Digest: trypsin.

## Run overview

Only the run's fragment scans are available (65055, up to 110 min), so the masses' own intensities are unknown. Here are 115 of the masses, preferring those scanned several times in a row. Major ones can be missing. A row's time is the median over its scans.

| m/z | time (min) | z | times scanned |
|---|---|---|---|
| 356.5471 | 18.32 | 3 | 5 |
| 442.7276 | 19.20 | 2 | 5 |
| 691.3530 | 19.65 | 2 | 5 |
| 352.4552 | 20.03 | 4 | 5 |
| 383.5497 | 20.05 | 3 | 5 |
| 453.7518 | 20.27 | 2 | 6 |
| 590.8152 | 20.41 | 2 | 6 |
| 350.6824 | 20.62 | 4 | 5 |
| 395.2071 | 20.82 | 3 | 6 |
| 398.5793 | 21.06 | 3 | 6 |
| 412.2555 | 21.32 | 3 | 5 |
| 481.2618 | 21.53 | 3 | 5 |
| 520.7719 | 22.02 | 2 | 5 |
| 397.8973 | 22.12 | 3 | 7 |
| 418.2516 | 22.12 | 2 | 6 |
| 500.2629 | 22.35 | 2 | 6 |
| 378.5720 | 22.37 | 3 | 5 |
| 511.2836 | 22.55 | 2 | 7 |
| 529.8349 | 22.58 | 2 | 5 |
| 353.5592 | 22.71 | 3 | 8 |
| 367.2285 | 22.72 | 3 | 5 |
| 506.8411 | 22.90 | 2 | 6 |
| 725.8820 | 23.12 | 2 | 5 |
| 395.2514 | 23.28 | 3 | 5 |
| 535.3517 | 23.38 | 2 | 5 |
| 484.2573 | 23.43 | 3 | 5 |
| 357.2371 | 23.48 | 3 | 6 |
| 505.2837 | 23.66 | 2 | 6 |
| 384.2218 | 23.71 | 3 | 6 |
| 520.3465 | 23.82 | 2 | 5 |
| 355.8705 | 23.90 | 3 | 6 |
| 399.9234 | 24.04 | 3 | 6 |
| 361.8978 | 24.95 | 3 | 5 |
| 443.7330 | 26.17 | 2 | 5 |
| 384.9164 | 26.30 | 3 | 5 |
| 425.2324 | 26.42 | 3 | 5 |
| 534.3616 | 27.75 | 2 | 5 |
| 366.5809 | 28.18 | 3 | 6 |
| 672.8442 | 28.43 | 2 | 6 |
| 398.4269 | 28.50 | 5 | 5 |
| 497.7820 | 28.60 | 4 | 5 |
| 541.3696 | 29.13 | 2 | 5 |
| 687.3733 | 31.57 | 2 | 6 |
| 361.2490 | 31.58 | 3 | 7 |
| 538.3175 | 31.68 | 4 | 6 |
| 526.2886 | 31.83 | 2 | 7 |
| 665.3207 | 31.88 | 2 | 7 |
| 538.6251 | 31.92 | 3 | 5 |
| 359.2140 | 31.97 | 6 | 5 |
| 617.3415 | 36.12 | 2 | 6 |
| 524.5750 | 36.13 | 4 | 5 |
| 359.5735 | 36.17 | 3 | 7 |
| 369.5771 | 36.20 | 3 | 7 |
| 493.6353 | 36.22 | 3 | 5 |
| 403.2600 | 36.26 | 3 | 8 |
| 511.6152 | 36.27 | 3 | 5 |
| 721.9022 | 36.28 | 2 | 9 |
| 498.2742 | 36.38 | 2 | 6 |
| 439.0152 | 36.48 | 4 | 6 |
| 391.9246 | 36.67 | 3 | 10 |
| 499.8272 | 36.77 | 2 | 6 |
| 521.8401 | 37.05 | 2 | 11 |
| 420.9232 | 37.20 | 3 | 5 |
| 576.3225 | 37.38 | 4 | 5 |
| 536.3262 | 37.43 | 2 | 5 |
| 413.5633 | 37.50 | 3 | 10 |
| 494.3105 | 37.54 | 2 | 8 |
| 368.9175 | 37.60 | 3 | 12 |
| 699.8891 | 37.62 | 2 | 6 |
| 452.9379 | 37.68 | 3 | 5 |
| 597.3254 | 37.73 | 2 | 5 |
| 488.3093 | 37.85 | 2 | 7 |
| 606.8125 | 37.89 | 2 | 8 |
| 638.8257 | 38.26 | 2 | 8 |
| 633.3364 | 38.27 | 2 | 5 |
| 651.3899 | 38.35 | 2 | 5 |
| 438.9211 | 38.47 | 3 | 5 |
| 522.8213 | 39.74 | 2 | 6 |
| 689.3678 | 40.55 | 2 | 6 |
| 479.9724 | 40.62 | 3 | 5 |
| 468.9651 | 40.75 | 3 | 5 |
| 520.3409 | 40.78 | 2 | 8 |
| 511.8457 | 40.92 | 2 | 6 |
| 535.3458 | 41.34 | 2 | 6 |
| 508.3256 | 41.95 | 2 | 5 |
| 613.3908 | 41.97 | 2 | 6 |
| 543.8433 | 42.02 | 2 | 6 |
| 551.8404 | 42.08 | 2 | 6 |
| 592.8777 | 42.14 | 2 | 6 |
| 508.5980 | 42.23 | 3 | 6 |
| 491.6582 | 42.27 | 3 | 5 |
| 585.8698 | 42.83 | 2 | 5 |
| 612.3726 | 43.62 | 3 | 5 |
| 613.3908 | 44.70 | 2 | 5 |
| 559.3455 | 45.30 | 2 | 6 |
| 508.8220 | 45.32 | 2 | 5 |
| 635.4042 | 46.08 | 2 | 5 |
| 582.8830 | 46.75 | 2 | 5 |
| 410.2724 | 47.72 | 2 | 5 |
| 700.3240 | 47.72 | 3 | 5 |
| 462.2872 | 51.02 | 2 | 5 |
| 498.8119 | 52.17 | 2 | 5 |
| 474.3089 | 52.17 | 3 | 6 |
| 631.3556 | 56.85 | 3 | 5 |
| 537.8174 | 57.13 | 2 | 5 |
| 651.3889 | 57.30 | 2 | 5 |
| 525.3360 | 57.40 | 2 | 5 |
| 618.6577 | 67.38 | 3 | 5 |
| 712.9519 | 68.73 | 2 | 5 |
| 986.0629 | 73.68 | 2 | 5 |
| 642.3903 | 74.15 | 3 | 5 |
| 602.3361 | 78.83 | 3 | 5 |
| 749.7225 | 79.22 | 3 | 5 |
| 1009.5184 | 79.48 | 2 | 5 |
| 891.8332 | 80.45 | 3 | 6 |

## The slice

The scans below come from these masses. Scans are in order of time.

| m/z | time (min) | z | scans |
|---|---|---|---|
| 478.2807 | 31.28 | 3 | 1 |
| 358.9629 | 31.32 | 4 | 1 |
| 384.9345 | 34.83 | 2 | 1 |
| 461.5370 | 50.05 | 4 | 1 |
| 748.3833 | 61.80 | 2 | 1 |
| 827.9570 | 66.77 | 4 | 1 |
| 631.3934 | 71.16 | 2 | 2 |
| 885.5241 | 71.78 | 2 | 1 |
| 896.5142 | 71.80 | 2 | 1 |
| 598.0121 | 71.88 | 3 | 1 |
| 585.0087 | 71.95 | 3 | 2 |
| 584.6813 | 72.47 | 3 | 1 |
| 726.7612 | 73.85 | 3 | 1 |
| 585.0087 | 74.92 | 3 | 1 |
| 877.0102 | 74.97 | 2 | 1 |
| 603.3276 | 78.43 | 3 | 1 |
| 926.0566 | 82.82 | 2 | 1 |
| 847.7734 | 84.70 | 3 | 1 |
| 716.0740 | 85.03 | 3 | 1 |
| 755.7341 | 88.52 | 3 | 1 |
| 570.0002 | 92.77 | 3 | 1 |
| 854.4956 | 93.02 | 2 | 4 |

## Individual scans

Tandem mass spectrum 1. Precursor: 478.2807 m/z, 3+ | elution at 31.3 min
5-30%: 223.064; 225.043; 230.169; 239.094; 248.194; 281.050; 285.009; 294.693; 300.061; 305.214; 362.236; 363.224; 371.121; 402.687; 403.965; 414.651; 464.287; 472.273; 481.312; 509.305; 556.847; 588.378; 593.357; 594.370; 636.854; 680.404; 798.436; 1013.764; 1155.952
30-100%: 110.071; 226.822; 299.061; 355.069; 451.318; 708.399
Top candidate: [TMTpro]-GFAQHHK[TMTpro]
Certainty: 0.98
Assignments: 451.318 (y_1) | 588.378 (y_2) | 294.693 (y_2^2+) | 363.224 (y_3^2+) | 362.236 (b_1) | 509.305 (b_2) | 708.399 (b_4) | 481.312 (a_2) | 680.404 (a_4) | 472.273 (prec-H2O^3+) | 110.071 (immonium H) | 305.214 (cleaved tag)

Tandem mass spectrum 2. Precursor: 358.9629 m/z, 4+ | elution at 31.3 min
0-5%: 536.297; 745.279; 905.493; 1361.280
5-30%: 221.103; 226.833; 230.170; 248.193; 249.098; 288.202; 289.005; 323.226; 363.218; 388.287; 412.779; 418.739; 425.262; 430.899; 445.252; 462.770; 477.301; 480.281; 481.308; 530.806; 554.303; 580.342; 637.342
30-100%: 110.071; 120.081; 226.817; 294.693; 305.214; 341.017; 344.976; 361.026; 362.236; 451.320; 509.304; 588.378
Same neutral mass as scan 1, in a different charge state and at about the same time. Recurring here: that scan's b_1, b_2, y_1, y_2, y_2^2+ and y_3^2+.
Top candidate: [TMTpro]-GFAQHHK[TMTpro]
Certainty: 0.99
Assignments: 451.320 (y_1) | 588.378 (y_2) | 294.693 (y_2^2+) | 363.218 (y_3^2+) | 462.770 (y_5^2+) | 362.236 (b_1) | 509.304 (b_2) | 580.342 (b_3) | 418.739 (y_4-NH3^2+) | 481.308 (a_2) | 110.071 (immonium H) | 120.081 (immonium F) | 305.214 (cleaved tag)

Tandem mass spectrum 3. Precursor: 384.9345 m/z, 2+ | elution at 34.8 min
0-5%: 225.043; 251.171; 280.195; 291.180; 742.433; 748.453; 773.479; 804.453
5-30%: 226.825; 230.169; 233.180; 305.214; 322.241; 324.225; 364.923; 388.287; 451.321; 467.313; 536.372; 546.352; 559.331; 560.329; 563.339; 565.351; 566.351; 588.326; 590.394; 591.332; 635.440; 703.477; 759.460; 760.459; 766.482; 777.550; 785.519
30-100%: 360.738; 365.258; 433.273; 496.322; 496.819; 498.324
Top candidate: not identified

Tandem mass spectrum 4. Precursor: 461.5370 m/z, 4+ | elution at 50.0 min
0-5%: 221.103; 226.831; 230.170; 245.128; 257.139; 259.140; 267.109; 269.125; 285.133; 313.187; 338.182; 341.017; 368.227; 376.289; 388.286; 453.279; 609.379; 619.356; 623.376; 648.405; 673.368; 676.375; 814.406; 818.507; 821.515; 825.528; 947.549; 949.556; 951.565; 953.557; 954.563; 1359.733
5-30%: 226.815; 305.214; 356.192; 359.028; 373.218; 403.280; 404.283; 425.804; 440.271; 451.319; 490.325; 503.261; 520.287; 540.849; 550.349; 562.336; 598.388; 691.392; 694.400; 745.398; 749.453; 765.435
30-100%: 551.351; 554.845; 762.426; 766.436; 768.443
Top candidate: [TMTpro]-LK[TMTpro]EEHFK[TMTpro]
Certainty: 0.99
Assignments: 451.319 (y_1) | 598.388 (y_2) | 368.227 (y_3^2+) | 425.804 (b_2^2+) | 490.325 (b_3^2+) | 554.845 (b_4^2+) | 623.376 (b_5^2+) | 305.214 (cleaved tag)

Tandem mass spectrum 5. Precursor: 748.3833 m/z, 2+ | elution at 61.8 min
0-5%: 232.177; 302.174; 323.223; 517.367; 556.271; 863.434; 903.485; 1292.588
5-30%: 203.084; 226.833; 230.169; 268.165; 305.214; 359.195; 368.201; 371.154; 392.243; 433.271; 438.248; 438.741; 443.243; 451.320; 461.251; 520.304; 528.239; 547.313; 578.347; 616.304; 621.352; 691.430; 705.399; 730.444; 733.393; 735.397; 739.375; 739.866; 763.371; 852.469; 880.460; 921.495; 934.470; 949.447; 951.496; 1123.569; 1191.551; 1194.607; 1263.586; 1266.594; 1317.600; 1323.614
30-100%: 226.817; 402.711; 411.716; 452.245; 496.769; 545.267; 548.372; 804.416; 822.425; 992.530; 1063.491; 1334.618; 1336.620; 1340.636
Top candidate: [TMTpro]-QNWFAPTGDR
Certainty: 0.99
Assignments: 545.267 (y_5) | 616.304 (y_6) | 763.371 (y_7) | 949.447 (y_8) | 1063.491 (y_9) | 433.271 (b_1) | 547.313 (b_2) | 733.393 (b_3) | 880.460 (b_4) | 951.496 (b_5) | 528.239 (y_5-NH3) | 863.434 (b_4-NH3) | 934.470 (b_5-NH3) | 705.399 (a_3) | 852.469 (a_4) | 739.375 (prec-H2O^2+) | 739.866 (prec-NH3^2+) | 371.154 (internal PTGD) | 305.214 (cleaved tag)

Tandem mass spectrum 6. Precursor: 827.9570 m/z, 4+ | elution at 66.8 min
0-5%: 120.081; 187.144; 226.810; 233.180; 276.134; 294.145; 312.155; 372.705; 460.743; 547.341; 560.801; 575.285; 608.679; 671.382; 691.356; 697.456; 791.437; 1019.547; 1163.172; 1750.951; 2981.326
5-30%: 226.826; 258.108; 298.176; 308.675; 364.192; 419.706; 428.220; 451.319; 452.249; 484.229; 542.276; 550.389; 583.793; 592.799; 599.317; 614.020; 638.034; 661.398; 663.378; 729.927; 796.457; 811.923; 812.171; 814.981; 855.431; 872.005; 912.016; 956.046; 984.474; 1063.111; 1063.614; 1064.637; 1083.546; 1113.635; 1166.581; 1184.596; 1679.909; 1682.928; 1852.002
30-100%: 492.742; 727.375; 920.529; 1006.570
Top candidate: [TMTpro]-M[Oxidation]FQQEVTITAPNGLHTRPAAQFVK[TMTpro]
Certainty: 0.99
Assignments: 451.319 (y_1) | 550.389 (y_2) | 697.456 (y_3) | 1064.637 (y_7) | 661.398 (y_9^2+) | 729.927 (y_10^2+) | 814.981 (y_12^2+) | 872.005 (y_13^2+) | 920.529 (y_14^2+) | 614.020 (y_14^3+) | 956.046 (y_15^2+) | 1006.570 (y_16^2+) | 671.382 (y_16^3+) | 1063.111 (y_17^2+) | 1113.635 (y_18^2+) | 1163.172 (y_19^2+) | 452.249 (b_1) | 599.317 (b_2) | 727.375 (b_3) | 855.431 (b_4) | 984.474 (b_5) | 1083.546 (b_6) | 1184.596 (b_7) | 912.016 (y_14-NH3^2+) | 663.378 (b_3-CH4SO) | 791.437 (b_4-CH4SO) | 1019.547 (b_6-CH4SO) | 1166.581 (b_7-H2O) | 258.108 (internal QE) | 276.134 (internal FQ) | 120.081 (immonium F) | 1063.614 (y_17^2+ isotope)

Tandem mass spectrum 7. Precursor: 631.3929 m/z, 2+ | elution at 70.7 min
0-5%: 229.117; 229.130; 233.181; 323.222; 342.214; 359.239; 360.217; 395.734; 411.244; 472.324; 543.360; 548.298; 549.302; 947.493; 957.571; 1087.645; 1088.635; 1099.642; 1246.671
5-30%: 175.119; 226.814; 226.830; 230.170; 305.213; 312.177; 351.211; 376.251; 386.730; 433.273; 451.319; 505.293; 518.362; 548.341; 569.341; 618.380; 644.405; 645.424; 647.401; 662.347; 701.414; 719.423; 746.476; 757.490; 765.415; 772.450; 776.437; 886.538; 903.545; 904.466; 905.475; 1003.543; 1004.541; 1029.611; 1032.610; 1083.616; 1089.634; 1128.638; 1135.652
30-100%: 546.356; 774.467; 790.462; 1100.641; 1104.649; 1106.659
Top candidate: [TMTpro]-AELTAIIAR
Certainty: 0.99
Assignments: 175.119 (y_1) | 359.239 (y_3) | 472.324 (y_4) | 543.360 (y_5) | 644.405 (y_6) | 757.490 (y_7) | 886.538 (y_8) | 376.251 (b_1) | 505.293 (b_2) | 618.380 (b_3) | 719.423 (b_4) | 790.462 (b_5) | 903.545 (b_6) | 229.130 (y_2-NH3) | 342.214 (y_3-NH3) | 701.414 (b_4-H2O) | 772.450 (b_5-H2O) | 305.213 (cleaved tag)
Looks chimeric with: [TMTpro]-AGLVELVEINHVHR/3 at m/z 630.70, with 312.177 (y_2) | 411.244 (y_3) | 433.273 (b_2) | 546.356 (b_3) | 645.424 (b_4) | 662.347 (y_5) | 774.467 (b_5) | 904.466 (y_7) | 1003.543 (y_8)

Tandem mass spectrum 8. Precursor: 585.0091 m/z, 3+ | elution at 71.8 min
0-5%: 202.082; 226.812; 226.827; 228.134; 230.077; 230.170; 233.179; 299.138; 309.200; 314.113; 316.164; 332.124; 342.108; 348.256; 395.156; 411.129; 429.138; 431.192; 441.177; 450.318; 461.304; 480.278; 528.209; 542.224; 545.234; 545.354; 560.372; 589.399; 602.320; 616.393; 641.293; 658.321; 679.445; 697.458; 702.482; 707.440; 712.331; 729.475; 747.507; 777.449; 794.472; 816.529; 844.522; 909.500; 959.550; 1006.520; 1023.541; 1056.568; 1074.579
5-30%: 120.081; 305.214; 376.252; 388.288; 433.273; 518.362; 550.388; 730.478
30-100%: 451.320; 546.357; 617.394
Top candidate: [TMTpro]-AGIALNDN[Ammonia-loss]FVK[TMTpro]
Certainty: 0.90
Assignments: 451.320 (y_1) | 550.388 (y_2) | 697.458 (y_3) | 794.472 (y_4) | 909.500 (y_5) | 1023.541 (y_6) | 376.252 (b_1) | 433.273 (b_2) | 546.357 (b_3) | 617.394 (b_4) | 730.478 (b_5) | 844.522 (b_6) | 959.550 (b_7) | 1056.568 (b_8) | 679.445 (y_3-H2O) | 777.449 (y_4-NH3) | 1006.520 (y_6-NH3) | 348.256 (a_1) | 518.362 (a_3) | 589.399 (a_4) | 702.482 (a_5) | 816.529 (a_6) | 202.082 (internal ND-CO) | 228.134 (internal LN) | 230.077 (internal ND) | 120.081 (immonium F) | 305.214 (cleaved tag)

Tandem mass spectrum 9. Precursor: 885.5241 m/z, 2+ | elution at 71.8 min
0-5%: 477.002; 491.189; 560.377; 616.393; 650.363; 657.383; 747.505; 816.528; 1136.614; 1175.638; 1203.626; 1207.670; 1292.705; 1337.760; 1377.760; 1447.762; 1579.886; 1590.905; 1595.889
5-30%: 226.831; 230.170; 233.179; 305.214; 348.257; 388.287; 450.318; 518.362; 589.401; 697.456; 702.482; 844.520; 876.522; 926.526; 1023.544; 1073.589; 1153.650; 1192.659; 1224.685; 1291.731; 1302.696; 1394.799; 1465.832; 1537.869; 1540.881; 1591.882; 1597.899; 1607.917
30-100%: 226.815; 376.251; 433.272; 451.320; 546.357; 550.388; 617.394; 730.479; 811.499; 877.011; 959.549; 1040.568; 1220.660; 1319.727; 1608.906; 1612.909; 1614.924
Against scan 8, this peptide measures about 17.03 Da heavier. Recurring here: scan 8's b_3, b_4, b_5, b_6, b_7, y_1, y_2 and y_3. Moved by the same mass: that scan's b_8 to 1073.589, y_4 to 811.499, y_5 to 926.526, y_6 to 1040.568.
Top candidate: [TMTpro]-AGIALNDNFVK[TMTpro]
Certainty: 0.99
Assignments: 451.320 (y_1) | 550.388 (y_2) | 697.456 (y_3) | 811.499 (y_4) | 926.526 (y_5) | 1040.568 (y_6) | 1153.650 (y_7) | 1224.685 (y_8) | 1394.799 (y_10) | 376.251 (b_1) | 433.272 (b_2) | 546.357 (b_3) | 617.394 (b_4) | 730.479 (b_5) | 844.520 (b_6) | 959.549 (b_7) | 1073.589 (b_8) | 1220.660 (b_9) | 1319.727 (b_10) | 1023.544 (y_6-NH3) | 1207.670 (y_8-NH3) | 1377.760 (y_10-NH3) | 1203.626 (b_9-NH3) | 1302.696 (b_10-NH3) | 348.257 (a_1) | 518.362 (a_3) | 589.401 (a_4) | 702.482 (a_5) | 816.528 (a_6) | 1192.659 (a_9) | 1291.731 (a_10) | 876.522 (prec-H2O^2+) | 877.011 (prec-NH3^2+) | 491.189 (internal NDNF) | 305.214 (cleaved tag)

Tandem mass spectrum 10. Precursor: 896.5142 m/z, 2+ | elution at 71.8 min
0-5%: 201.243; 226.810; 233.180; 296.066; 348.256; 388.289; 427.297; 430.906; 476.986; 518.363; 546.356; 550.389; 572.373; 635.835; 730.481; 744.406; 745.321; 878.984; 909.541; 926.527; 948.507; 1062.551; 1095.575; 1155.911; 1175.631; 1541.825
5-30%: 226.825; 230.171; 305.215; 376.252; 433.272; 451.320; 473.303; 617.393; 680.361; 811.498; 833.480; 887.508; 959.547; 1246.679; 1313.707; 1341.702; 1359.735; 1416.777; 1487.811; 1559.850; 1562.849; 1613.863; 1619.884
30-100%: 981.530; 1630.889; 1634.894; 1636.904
Compared with scan 9, this peptide measures about 21.98 Da heavier. Recurring here: that scan's b_1, b_2, b_3, b_4, b_5, y_1, y_2 and y_4. Shifted by that mass: scan 9's b_7 to 981.530, b_8 to 1095.575, b_10 to 1341.702, y_5 to 948.507, y_6 to 1062.551.
Top candidate: [TMTpro]-AGIALNDNFVK[TMTpro], carrying a sodium ion in place of a proton (+21.982 Da) at an undetermined site
Certainty: 0.90
Assignments: 451.320 (y_1) | 550.389 (y_2) | 811.498 (y_4) | 948.507 (y_5) | 1062.551 (y_6) | 1175.631 (y_7) | 1246.679 (y_8) | 1416.777 (y_10) | 376.252 (b_1) | 433.272 (b_2) | 546.356 (b_3) | 617.393 (b_4) | 730.481 (b_5) | 981.530 (b_7) | 1095.575 (b_8) | 1341.702 (b_10) | 348.256 (a_1) | 518.363 (a_3) | 1313.707 (a_10) | 887.508 (prec-H2O^2+) | 305.215 (cleaved tag)

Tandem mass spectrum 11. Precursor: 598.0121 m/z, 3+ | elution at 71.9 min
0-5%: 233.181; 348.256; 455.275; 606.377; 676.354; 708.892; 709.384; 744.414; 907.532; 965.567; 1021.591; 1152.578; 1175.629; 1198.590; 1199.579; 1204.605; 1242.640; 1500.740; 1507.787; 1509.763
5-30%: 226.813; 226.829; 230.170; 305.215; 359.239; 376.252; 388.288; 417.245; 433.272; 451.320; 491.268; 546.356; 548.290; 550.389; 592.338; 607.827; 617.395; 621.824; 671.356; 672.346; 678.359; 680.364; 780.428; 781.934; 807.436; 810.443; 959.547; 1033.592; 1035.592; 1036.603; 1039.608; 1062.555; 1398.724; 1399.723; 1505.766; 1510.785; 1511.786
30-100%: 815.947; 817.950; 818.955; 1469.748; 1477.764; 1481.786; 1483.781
The same neutral mass and time as scan 10, whose b_2, b_3, b_4, y_2, y_6 and y_7 are here too. So it is probably the same peptide, although on its own this scan gives no match.
Top candidate: no reliable match

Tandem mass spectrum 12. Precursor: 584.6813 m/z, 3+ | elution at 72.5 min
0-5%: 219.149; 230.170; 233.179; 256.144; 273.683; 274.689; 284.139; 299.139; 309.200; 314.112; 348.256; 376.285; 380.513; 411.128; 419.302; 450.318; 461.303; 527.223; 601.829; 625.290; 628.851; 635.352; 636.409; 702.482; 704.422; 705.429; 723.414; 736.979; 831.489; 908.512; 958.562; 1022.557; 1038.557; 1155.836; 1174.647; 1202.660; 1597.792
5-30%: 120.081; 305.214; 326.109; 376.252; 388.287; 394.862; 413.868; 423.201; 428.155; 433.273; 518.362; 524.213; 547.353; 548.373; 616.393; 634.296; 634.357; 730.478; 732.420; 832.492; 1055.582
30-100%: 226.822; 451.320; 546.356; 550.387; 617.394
Relative to scan 9, this peptide measures about 18.01 Da lighter. Recurring here: that scan's b_1, b_2, b_3, b_4, b_5, y_1 and y_2. Moved by the same mass: scan 9's b_8 to 1055.582, b_9 to 1202.660, y_5 to 908.512, y_6 to 1022.557.
Top candidate: [TMTpro]-AGIALND[Dehydrated]NFVK[TMTpro]
Certainty: 0.85
Assignments: 451.320 (y_1) | 550.387 (y_2) | 908.512 (y_5) | 1022.557 (y_6) | 376.252 (b_1) | 433.273 (b_2) | 546.356 (b_3) | 617.394 (b_4) | 730.478 (b_5) | 1055.582 (b_8) | 1202.660 (b_9) | 1038.557 (b_8-NH3) | 348.256 (a_1) | 518.362 (a_3) | 702.482 (a_5) | 1174.647 (a_9) | 326.109 (internal ND[Dehydrated]N) | 120.081 (immonium F) | 305.214 (cleaved tag)

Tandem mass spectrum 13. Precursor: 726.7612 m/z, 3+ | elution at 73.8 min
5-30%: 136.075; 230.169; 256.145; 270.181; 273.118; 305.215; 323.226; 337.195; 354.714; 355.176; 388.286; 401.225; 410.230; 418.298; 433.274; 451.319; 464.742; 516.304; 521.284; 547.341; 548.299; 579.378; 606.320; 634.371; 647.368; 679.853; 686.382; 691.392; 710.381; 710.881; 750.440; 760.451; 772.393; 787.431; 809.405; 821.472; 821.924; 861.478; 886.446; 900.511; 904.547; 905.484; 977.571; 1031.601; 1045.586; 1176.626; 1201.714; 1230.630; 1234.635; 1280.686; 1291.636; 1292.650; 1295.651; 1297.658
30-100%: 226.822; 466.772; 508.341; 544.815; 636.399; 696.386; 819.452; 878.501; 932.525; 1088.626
Top candidate: [TMTpro]-IESGQIVGLVGANGAGK[TMTpro]
Certainty: 0.99
Assignments: 451.319 (y_1) | 508.341 (y_2) | 579.378 (y_3) | 636.399 (y_4) | 750.440 (y_5) | 821.472 (y_6) | 878.501 (y_7) | 977.571 (y_8) | 418.298 (b_1) | 547.341 (b_2) | 634.371 (b_3) | 691.392 (b_4) | 819.452 (b_5) | 932.525 (b_6) | 1031.601 (b_7) | 1088.626 (b_8) | 1201.714 (b_9) | 861.478 (y_7-NH3) | 270.181 (internal IVG) | 273.118 (internal SGQ) | 305.215 (cleaved tag)

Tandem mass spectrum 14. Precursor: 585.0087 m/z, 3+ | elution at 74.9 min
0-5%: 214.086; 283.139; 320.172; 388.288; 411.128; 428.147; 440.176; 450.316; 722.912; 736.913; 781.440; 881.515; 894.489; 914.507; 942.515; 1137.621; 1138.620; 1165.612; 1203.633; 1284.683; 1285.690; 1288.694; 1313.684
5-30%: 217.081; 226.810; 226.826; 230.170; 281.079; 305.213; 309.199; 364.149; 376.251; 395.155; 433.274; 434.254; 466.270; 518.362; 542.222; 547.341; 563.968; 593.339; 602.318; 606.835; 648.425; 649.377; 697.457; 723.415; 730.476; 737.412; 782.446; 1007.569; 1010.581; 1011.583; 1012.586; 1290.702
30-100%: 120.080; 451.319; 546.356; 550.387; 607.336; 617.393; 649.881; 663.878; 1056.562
The same precursor as scan 8, but 3 min later. A modification may sit on another residue here, which would move the fragments between the two sites. Recurring here: that scan's b_2, b_3, b_4, b_5, b_8, y_1, y_2 and y_3.
Top candidate: [TMTpro]-AGIALN[Ammonia-loss]DNFVK[TMTpro]
Certainty: 0.60
Competing matches: [TMTpro]-AGIALNDN[Ammonia-loss]FVK[TMTpro], 0.15
Too few site-determining ions to place the modification firmly.
Assignments under the best match: 451.319 (y_1) | 550.387 (y_2) | 697.457 (y_3) | 376.251 (b_1) | 433.274 (b_2) | 546.356 (b_3) | 617.393 (b_4) | 730.476 (b_5) | 942.515 (b_7) | 1056.562 (b_8) | 1203.633 (b_9) | 1284.683 (b_10-H2O) | 518.362 (a_3) | 440.176 (internal LN[Ammonia-loss]DN) | 120.080 (immonium F) | 305.213 (cleaved tag) | 1285.690 (b_10-H2O isotope)

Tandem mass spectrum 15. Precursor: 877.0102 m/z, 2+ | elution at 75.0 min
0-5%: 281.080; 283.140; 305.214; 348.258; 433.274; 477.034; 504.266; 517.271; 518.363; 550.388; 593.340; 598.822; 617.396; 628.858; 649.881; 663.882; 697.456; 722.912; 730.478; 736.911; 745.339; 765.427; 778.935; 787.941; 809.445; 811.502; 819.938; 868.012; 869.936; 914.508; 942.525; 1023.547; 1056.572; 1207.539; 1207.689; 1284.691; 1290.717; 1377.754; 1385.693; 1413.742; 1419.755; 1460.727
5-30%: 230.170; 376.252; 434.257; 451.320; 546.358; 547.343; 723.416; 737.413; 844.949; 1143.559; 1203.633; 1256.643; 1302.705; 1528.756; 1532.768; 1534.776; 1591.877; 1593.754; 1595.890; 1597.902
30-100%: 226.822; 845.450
The same neutral mass as scan 8, in a different charge state, but 3 min later. A modification may sit on another residue here, which would move the fragments between the two sites. The peaks in common include that scan's b_3, b_4, b_5, b_8, y_1, y_2, y_3 and y_6.
Top candidate: [TMTpro]-AGIALN[Ammonia-loss]DNFVK[TMTpro]
Certainty: 0.75
Assignments: 451.320 (y_1) | 550.388 (y_2) | 697.456 (y_3) | 811.502 (y_4) | 1023.547 (y_6) | 376.252 (b_1) | 433.274 (b_2) | 546.358 (b_3) | 617.396 (b_4) | 730.478 (b_5) | 942.525 (b_7) | 1056.572 (b_8) | 1203.633 (b_9) | 1302.705 (b_10) | 1284.691 (b_10-H2O) | 348.258 (a_1) | 518.363 (a_3) | 868.012 (prec-H2O^2+) | 305.214 (cleaved tag)

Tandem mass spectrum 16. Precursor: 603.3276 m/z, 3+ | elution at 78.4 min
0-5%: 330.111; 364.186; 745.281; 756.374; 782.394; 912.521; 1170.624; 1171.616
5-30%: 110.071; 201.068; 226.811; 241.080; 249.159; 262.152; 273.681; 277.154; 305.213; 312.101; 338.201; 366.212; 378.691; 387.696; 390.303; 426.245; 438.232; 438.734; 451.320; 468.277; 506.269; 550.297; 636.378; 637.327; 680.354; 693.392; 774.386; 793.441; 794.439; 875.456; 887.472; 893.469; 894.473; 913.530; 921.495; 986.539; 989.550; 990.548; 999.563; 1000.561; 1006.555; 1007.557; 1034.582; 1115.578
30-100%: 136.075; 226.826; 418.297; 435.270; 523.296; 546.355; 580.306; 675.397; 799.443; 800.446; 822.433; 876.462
Top candidate: [TMTpro]-GSMIEVLHSN[Deamidated]FIR
Certainty: 0.99
Assignments: 435.270 (y_3) | 550.297 (y_4) | 637.327 (y_5) | 774.386 (y_6) | 387.696 (y_6^2+) | 887.472 (y_7) | 986.539 (y_8) | 1115.578 (y_9) | 680.354 (y_11^2+) | 580.306 (b_3) | 693.392 (b_4) | 822.433 (b_5) | 921.495 (b_6) | 1034.582 (b_7) | 756.374 (y_6-H2O) | 378.691 (y_6-H2O^2+) | 794.439 (a_5) | 110.071 (immonium H) | 305.213 (cleaved tag)

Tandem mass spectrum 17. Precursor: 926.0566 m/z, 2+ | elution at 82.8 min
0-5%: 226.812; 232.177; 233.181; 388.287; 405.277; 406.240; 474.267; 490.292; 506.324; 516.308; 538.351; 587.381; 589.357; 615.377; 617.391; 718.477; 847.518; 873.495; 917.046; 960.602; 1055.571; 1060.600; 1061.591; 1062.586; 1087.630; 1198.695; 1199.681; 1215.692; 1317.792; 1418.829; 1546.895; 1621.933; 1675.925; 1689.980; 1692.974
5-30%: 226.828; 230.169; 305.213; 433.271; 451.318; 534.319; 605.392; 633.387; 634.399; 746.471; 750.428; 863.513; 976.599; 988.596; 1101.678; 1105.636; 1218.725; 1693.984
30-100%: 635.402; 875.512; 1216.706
Top candidate: [TMTpro]-QTVLEIIDPSK[TMTpro]
Certainty: 0.99
Assignments: 451.318 (y_1) | 538.351 (y_2) | 635.402 (y_3) | 750.428 (y_4) | 863.513 (y_5) | 976.599 (y_6) | 1105.636 (y_7) | 1218.725 (y_8) | 1317.792 (y_9) | 1418.829 (y_10) | 433.271 (b_1) | 534.319 (b_2) | 633.387 (b_3) | 746.471 (b_4) | 875.512 (b_5) | 988.596 (b_6) | 1101.678 (b_7) | 1216.706 (b_8) | 617.391 (y_3-H2O) | 1087.630 (y_7-H2O) | 516.308 (b_2-H2O) | 615.377 (b_3-H2O) | 1198.695 (b_8-H2O) | 1199.681 (b_8-NH3) | 405.277 (a_1) | 506.324 (a_2) | 605.392 (a_3) | 718.477 (a_4) | 847.518 (a_5) | 960.602 (a_6) | 917.046 (prec-H2O^2+) | 305.213 (cleaved tag)

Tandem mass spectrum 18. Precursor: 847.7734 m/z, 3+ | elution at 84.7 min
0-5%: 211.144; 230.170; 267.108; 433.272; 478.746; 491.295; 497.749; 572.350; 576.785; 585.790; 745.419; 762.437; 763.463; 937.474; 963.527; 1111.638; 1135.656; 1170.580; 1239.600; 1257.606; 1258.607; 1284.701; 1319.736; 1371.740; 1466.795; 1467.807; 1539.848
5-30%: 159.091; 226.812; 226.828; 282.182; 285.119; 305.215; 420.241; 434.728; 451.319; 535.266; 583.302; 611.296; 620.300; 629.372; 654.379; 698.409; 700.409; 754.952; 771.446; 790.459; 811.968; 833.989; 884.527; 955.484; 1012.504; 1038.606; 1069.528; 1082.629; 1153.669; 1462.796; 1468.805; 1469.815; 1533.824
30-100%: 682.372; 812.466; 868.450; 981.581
Top candidate: [TMTpro]-DYVWSGGTSMATPLAAGAAAIAR
Certainty: 0.99
Assignments: 572.350 (y_6) | 629.372 (y_7) | 700.409 (y_8) | 771.446 (y_9) | 884.527 (y_10) | 981.581 (y_11) | 491.295 (y_11^2+) | 1082.629 (y_12) | 1153.669 (y_13) | 1284.701 (y_14) | 1371.740 (y_15) | 420.241 (b_1) | 583.302 (b_2) | 682.372 (b_3) | 868.450 (b_4) | 955.484 (b_5) | 1012.504 (b_6) | 1069.528 (b_7) | 1170.580 (b_8) | 1257.606 (b_9) | 1135.656 (y_13-H2O) | 937.474 (b_5-H2O) | 1239.600 (b_9-H2O) | 654.379 (a_3) | 211.144 (internal PL) | 282.182 (internal PLA) | 159.091 (immonium W) | 305.215 (cleaved tag) | 1258.607 (b_9 isotope)

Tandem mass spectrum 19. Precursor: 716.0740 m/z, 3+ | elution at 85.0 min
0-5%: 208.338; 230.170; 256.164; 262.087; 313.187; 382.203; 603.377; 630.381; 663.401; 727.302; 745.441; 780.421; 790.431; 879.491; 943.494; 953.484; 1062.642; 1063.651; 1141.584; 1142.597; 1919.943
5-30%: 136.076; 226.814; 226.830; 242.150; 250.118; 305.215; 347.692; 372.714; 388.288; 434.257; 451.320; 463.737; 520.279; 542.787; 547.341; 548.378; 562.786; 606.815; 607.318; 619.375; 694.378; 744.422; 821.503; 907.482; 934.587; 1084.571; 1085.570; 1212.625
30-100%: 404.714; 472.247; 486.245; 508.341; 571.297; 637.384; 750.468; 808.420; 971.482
Top candidate: [TMTpro]-EIM[Oxidation]NYIGALALEGK[TMTpro]
Certainty: 0.99
Assignments: 451.320 (y_1) | 508.341 (y_2) | 637.384 (y_3) | 750.468 (y_4) | 821.503 (y_5) | 934.587 (y_6) | 1062.642 (y_8) | 434.257 (b_1) | 547.341 (b_2) | 694.378 (b_3) | 808.420 (b_4) | 971.482 (b_5) | 1084.571 (b_6) | 1141.584 (b_7) | 1212.625 (b_8) | 619.375 (y_3-H2O) | 630.381 (b_3-CH4SO) | 744.422 (b_4-CH4SO) | 907.482 (b_5-CH4SO) | 780.421 (a_4) | 943.494 (a_5) | 242.150 (internal IGA) | 256.164 (internal ALA) | 262.087 (internal M[Oxidation]N) | 313.187 (internal GALA) | 136.076 (immonium Y) | 305.215 (cleaved tag) | 1085.570 (b_6 isotope) | 1142.597 (b_7 isotope)

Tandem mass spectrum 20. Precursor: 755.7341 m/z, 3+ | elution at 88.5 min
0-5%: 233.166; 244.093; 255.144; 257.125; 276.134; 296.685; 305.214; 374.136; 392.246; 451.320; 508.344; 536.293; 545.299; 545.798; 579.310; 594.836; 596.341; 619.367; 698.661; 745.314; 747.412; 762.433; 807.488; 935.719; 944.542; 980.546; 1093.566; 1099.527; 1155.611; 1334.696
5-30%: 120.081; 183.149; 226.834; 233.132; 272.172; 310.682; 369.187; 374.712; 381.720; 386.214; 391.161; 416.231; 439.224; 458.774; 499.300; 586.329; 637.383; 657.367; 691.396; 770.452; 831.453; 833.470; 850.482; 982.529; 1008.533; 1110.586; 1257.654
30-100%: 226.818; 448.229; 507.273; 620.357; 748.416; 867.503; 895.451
Top candidate: [TMTpro]-SDIQM[Oxidation]IFQDPLASLNPR
Certainty: 0.99
Assignments: 272.172 (y_2) | 386.214 (y_3) | 499.300 (y_4) | 586.329 (y_5) | 657.367 (y_6) | 770.452 (y_7) | 867.503 (y_8) | 982.529 (y_9) | 1110.586 (y_10) | 1257.654 (y_11) | 392.246 (b_1) | 507.273 (b_2) | 620.357 (b_3) | 748.416 (b_4) | 895.451 (b_5) | 1008.533 (b_6) | 1155.611 (b_7) | 255.144 (y_2-NH3) | 369.187 (y_3-NH3) | 850.482 (y_8-NH3) | 1093.566 (y_10-NH3) | 831.453 (b_5-CH4SO) | 944.542 (b_6-CH4SO) | 1334.696 (b_9-CH4SO) | 980.546 (a_6) | 244.093 (internal QD) | 276.134 (internal FQ) | 391.161 (internal FQD) | 596.341 (internal PLASLN) | 120.081 (immonium F) | 305.214 (cleaved tag)

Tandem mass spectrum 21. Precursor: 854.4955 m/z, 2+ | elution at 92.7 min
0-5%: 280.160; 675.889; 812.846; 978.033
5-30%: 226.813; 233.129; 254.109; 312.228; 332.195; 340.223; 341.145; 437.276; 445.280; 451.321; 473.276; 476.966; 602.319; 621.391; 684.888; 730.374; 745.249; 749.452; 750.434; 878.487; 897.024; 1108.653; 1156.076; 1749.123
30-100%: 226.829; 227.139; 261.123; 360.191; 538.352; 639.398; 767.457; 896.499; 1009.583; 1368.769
Top candidate: [Acetyl]-ALIPYVIEQTSK[TMTpro]
Certainty: 0.99
Assignments: 451.321 (y_1) | 538.352 (y_2) | 639.398 (y_3) | 767.457 (y_4) | 896.499 (y_5) | 1009.583 (y_6) | 1108.653 (y_7) | 1368.769 (y_9) | 684.888 (y_9^2+) | 227.139 (b_2) | 340.223 (b_3) | 437.276 (b_4) | 621.391 (y_3-H2O) | 749.452 (y_4-H2O) | 750.434 (y_4-NH3) | 878.487 (y_5-H2O) | 312.228 (a_3) | 233.129 (internal PY-CO) | 261.123 (internal PY) | 360.191 (internal PYV) | 473.276 (internal IPYV) | 602.319 (internal PYVIE) | 730.374 (internal PYVIEQ)

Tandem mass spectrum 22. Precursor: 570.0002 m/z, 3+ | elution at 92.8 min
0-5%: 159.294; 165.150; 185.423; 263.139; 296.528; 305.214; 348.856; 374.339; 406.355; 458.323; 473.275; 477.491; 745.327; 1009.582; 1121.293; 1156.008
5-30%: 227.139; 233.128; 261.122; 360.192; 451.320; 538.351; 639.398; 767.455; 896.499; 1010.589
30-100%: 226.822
The same neutral mass as scan 21, in a different charge state and at about the same time. Shared peaks include that scan's b_2, y_1, y_2, y_3, y_4, y_5 and y_6.
Top candidate: [Acetyl]-ALIPYVIEQTSK[TMTpro]
Certainty: 0.99
Assignments: 451.320 (y_1) | 538.351 (y_2) | 639.398 (y_3) | 767.455 (y_4) | 896.499 (y_5) | 1009.582 (y_6) | 227.139 (b_2) | 360.192 (internal PYV) | 473.275 (internal IPYV) | 305.214 (cleaved tag) | 1010.589 (y_6 isotope)

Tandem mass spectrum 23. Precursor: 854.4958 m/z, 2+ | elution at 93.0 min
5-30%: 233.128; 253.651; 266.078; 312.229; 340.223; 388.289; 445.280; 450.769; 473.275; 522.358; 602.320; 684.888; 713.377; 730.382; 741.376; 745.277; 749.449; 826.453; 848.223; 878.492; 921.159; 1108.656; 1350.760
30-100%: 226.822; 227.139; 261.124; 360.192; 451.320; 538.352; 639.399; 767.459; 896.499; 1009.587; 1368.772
The same precursor as scan 21 and at about the same time. The peaks in common include scan 21's y_2, y_3, y_4, y_5, y_6, y_7, y_9 and y_9^2+.
Top candidate: [Acetyl]-ALIPYVIEQTSK[TMTpro]
Certainty: 0.99
Assignments: 451.320 (y_1) | 538.352 (y_2) | 639.399 (y_3) | 767.459 (y_4) | 896.499 (y_5) | 1009.587 (y_6) | 1108.656 (y_7) | 1368.772 (y_9) | 684.888 (y_9^2+) | 227.139 (b_2) | 340.223 (b_3) | 749.449 (y_4-H2O) | 878.492 (y_5-H2O) | 1350.760 (y_9-H2O) | 312.229 (a_3) | 233.128 (internal PY-CO) | 261.124 (internal PY) | 360.192 (internal PYV) | 473.275 (internal IPYV) | 602.320 (internal PYVIE) | 730.382 (internal PYVIEQ)

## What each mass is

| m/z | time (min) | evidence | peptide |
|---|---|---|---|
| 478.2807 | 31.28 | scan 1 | [TMTpro]-GFAQHHK[TMTpro] |
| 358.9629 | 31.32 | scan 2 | [TMTpro]-GFAQHHK[TMTpro] |
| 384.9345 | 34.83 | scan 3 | unknown |
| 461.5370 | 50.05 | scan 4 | [TMTpro]-LK[TMTpro]EEHFK[TMTpro] |
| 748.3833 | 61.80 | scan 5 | [TMTpro]-QNWFAPTGDR |
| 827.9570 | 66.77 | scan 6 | [TMTpro]-M[Oxidation]FQQEVTITAPNGLHTRPAAQFVK[TMTpro] |
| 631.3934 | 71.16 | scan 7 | [TMTpro]-AELTAIIAR |
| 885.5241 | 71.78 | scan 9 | [TMTpro]-AGIALNDNFVK[TMTpro] |
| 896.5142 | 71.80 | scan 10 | [TMTpro]-AGIALNDNFVK[TMTpro] + a sodium ion in place of a proton (+21.982 Da) (site open) |
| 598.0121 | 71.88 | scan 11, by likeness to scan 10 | [TMTpro]-AGIALNDNFVK[TMTpro] with a sodium ion in place of a proton (+21.982 Da); the site is not settled |
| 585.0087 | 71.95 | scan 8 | [TMTpro]-AGIALNDN[Ammonia-loss]FVK[TMTpro] |
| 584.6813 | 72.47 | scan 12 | [TMTpro]-AGIALND[Dehydrated]NFVK[TMTpro] |
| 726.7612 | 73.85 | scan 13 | [TMTpro]-IESGQIVGLVGANGAGK[TMTpro] |
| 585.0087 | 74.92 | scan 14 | [TMTpro]-AGIALN[Ammonia-loss]DNFVK[TMTpro] (uncertain) |
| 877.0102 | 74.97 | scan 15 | [TMTpro]-AGIALN[Ammonia-loss]DNFVK[TMTpro] (uncertain) |
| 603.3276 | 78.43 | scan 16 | [TMTpro]-GSMIEVLHSN[Deamidated]FIR |
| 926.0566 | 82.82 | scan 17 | [TMTpro]-QTVLEIIDPSK[TMTpro] |
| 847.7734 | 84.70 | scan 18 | [TMTpro]-DYVWSGGTSMATPLAAGAAAIAR |
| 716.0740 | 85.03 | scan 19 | [TMTpro]-EIM[Oxidation]NYIGALALEGK[TMTpro] |
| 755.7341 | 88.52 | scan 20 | [TMTpro]-SDIQM[Oxidation]IFQDPLASLNPR |
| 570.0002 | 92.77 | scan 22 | [Acetyl]-ALIPYVIEQTSK[TMTpro] |
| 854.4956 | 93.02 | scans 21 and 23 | [Acetyl]-ALIPYVIEQTSK[TMTpro] |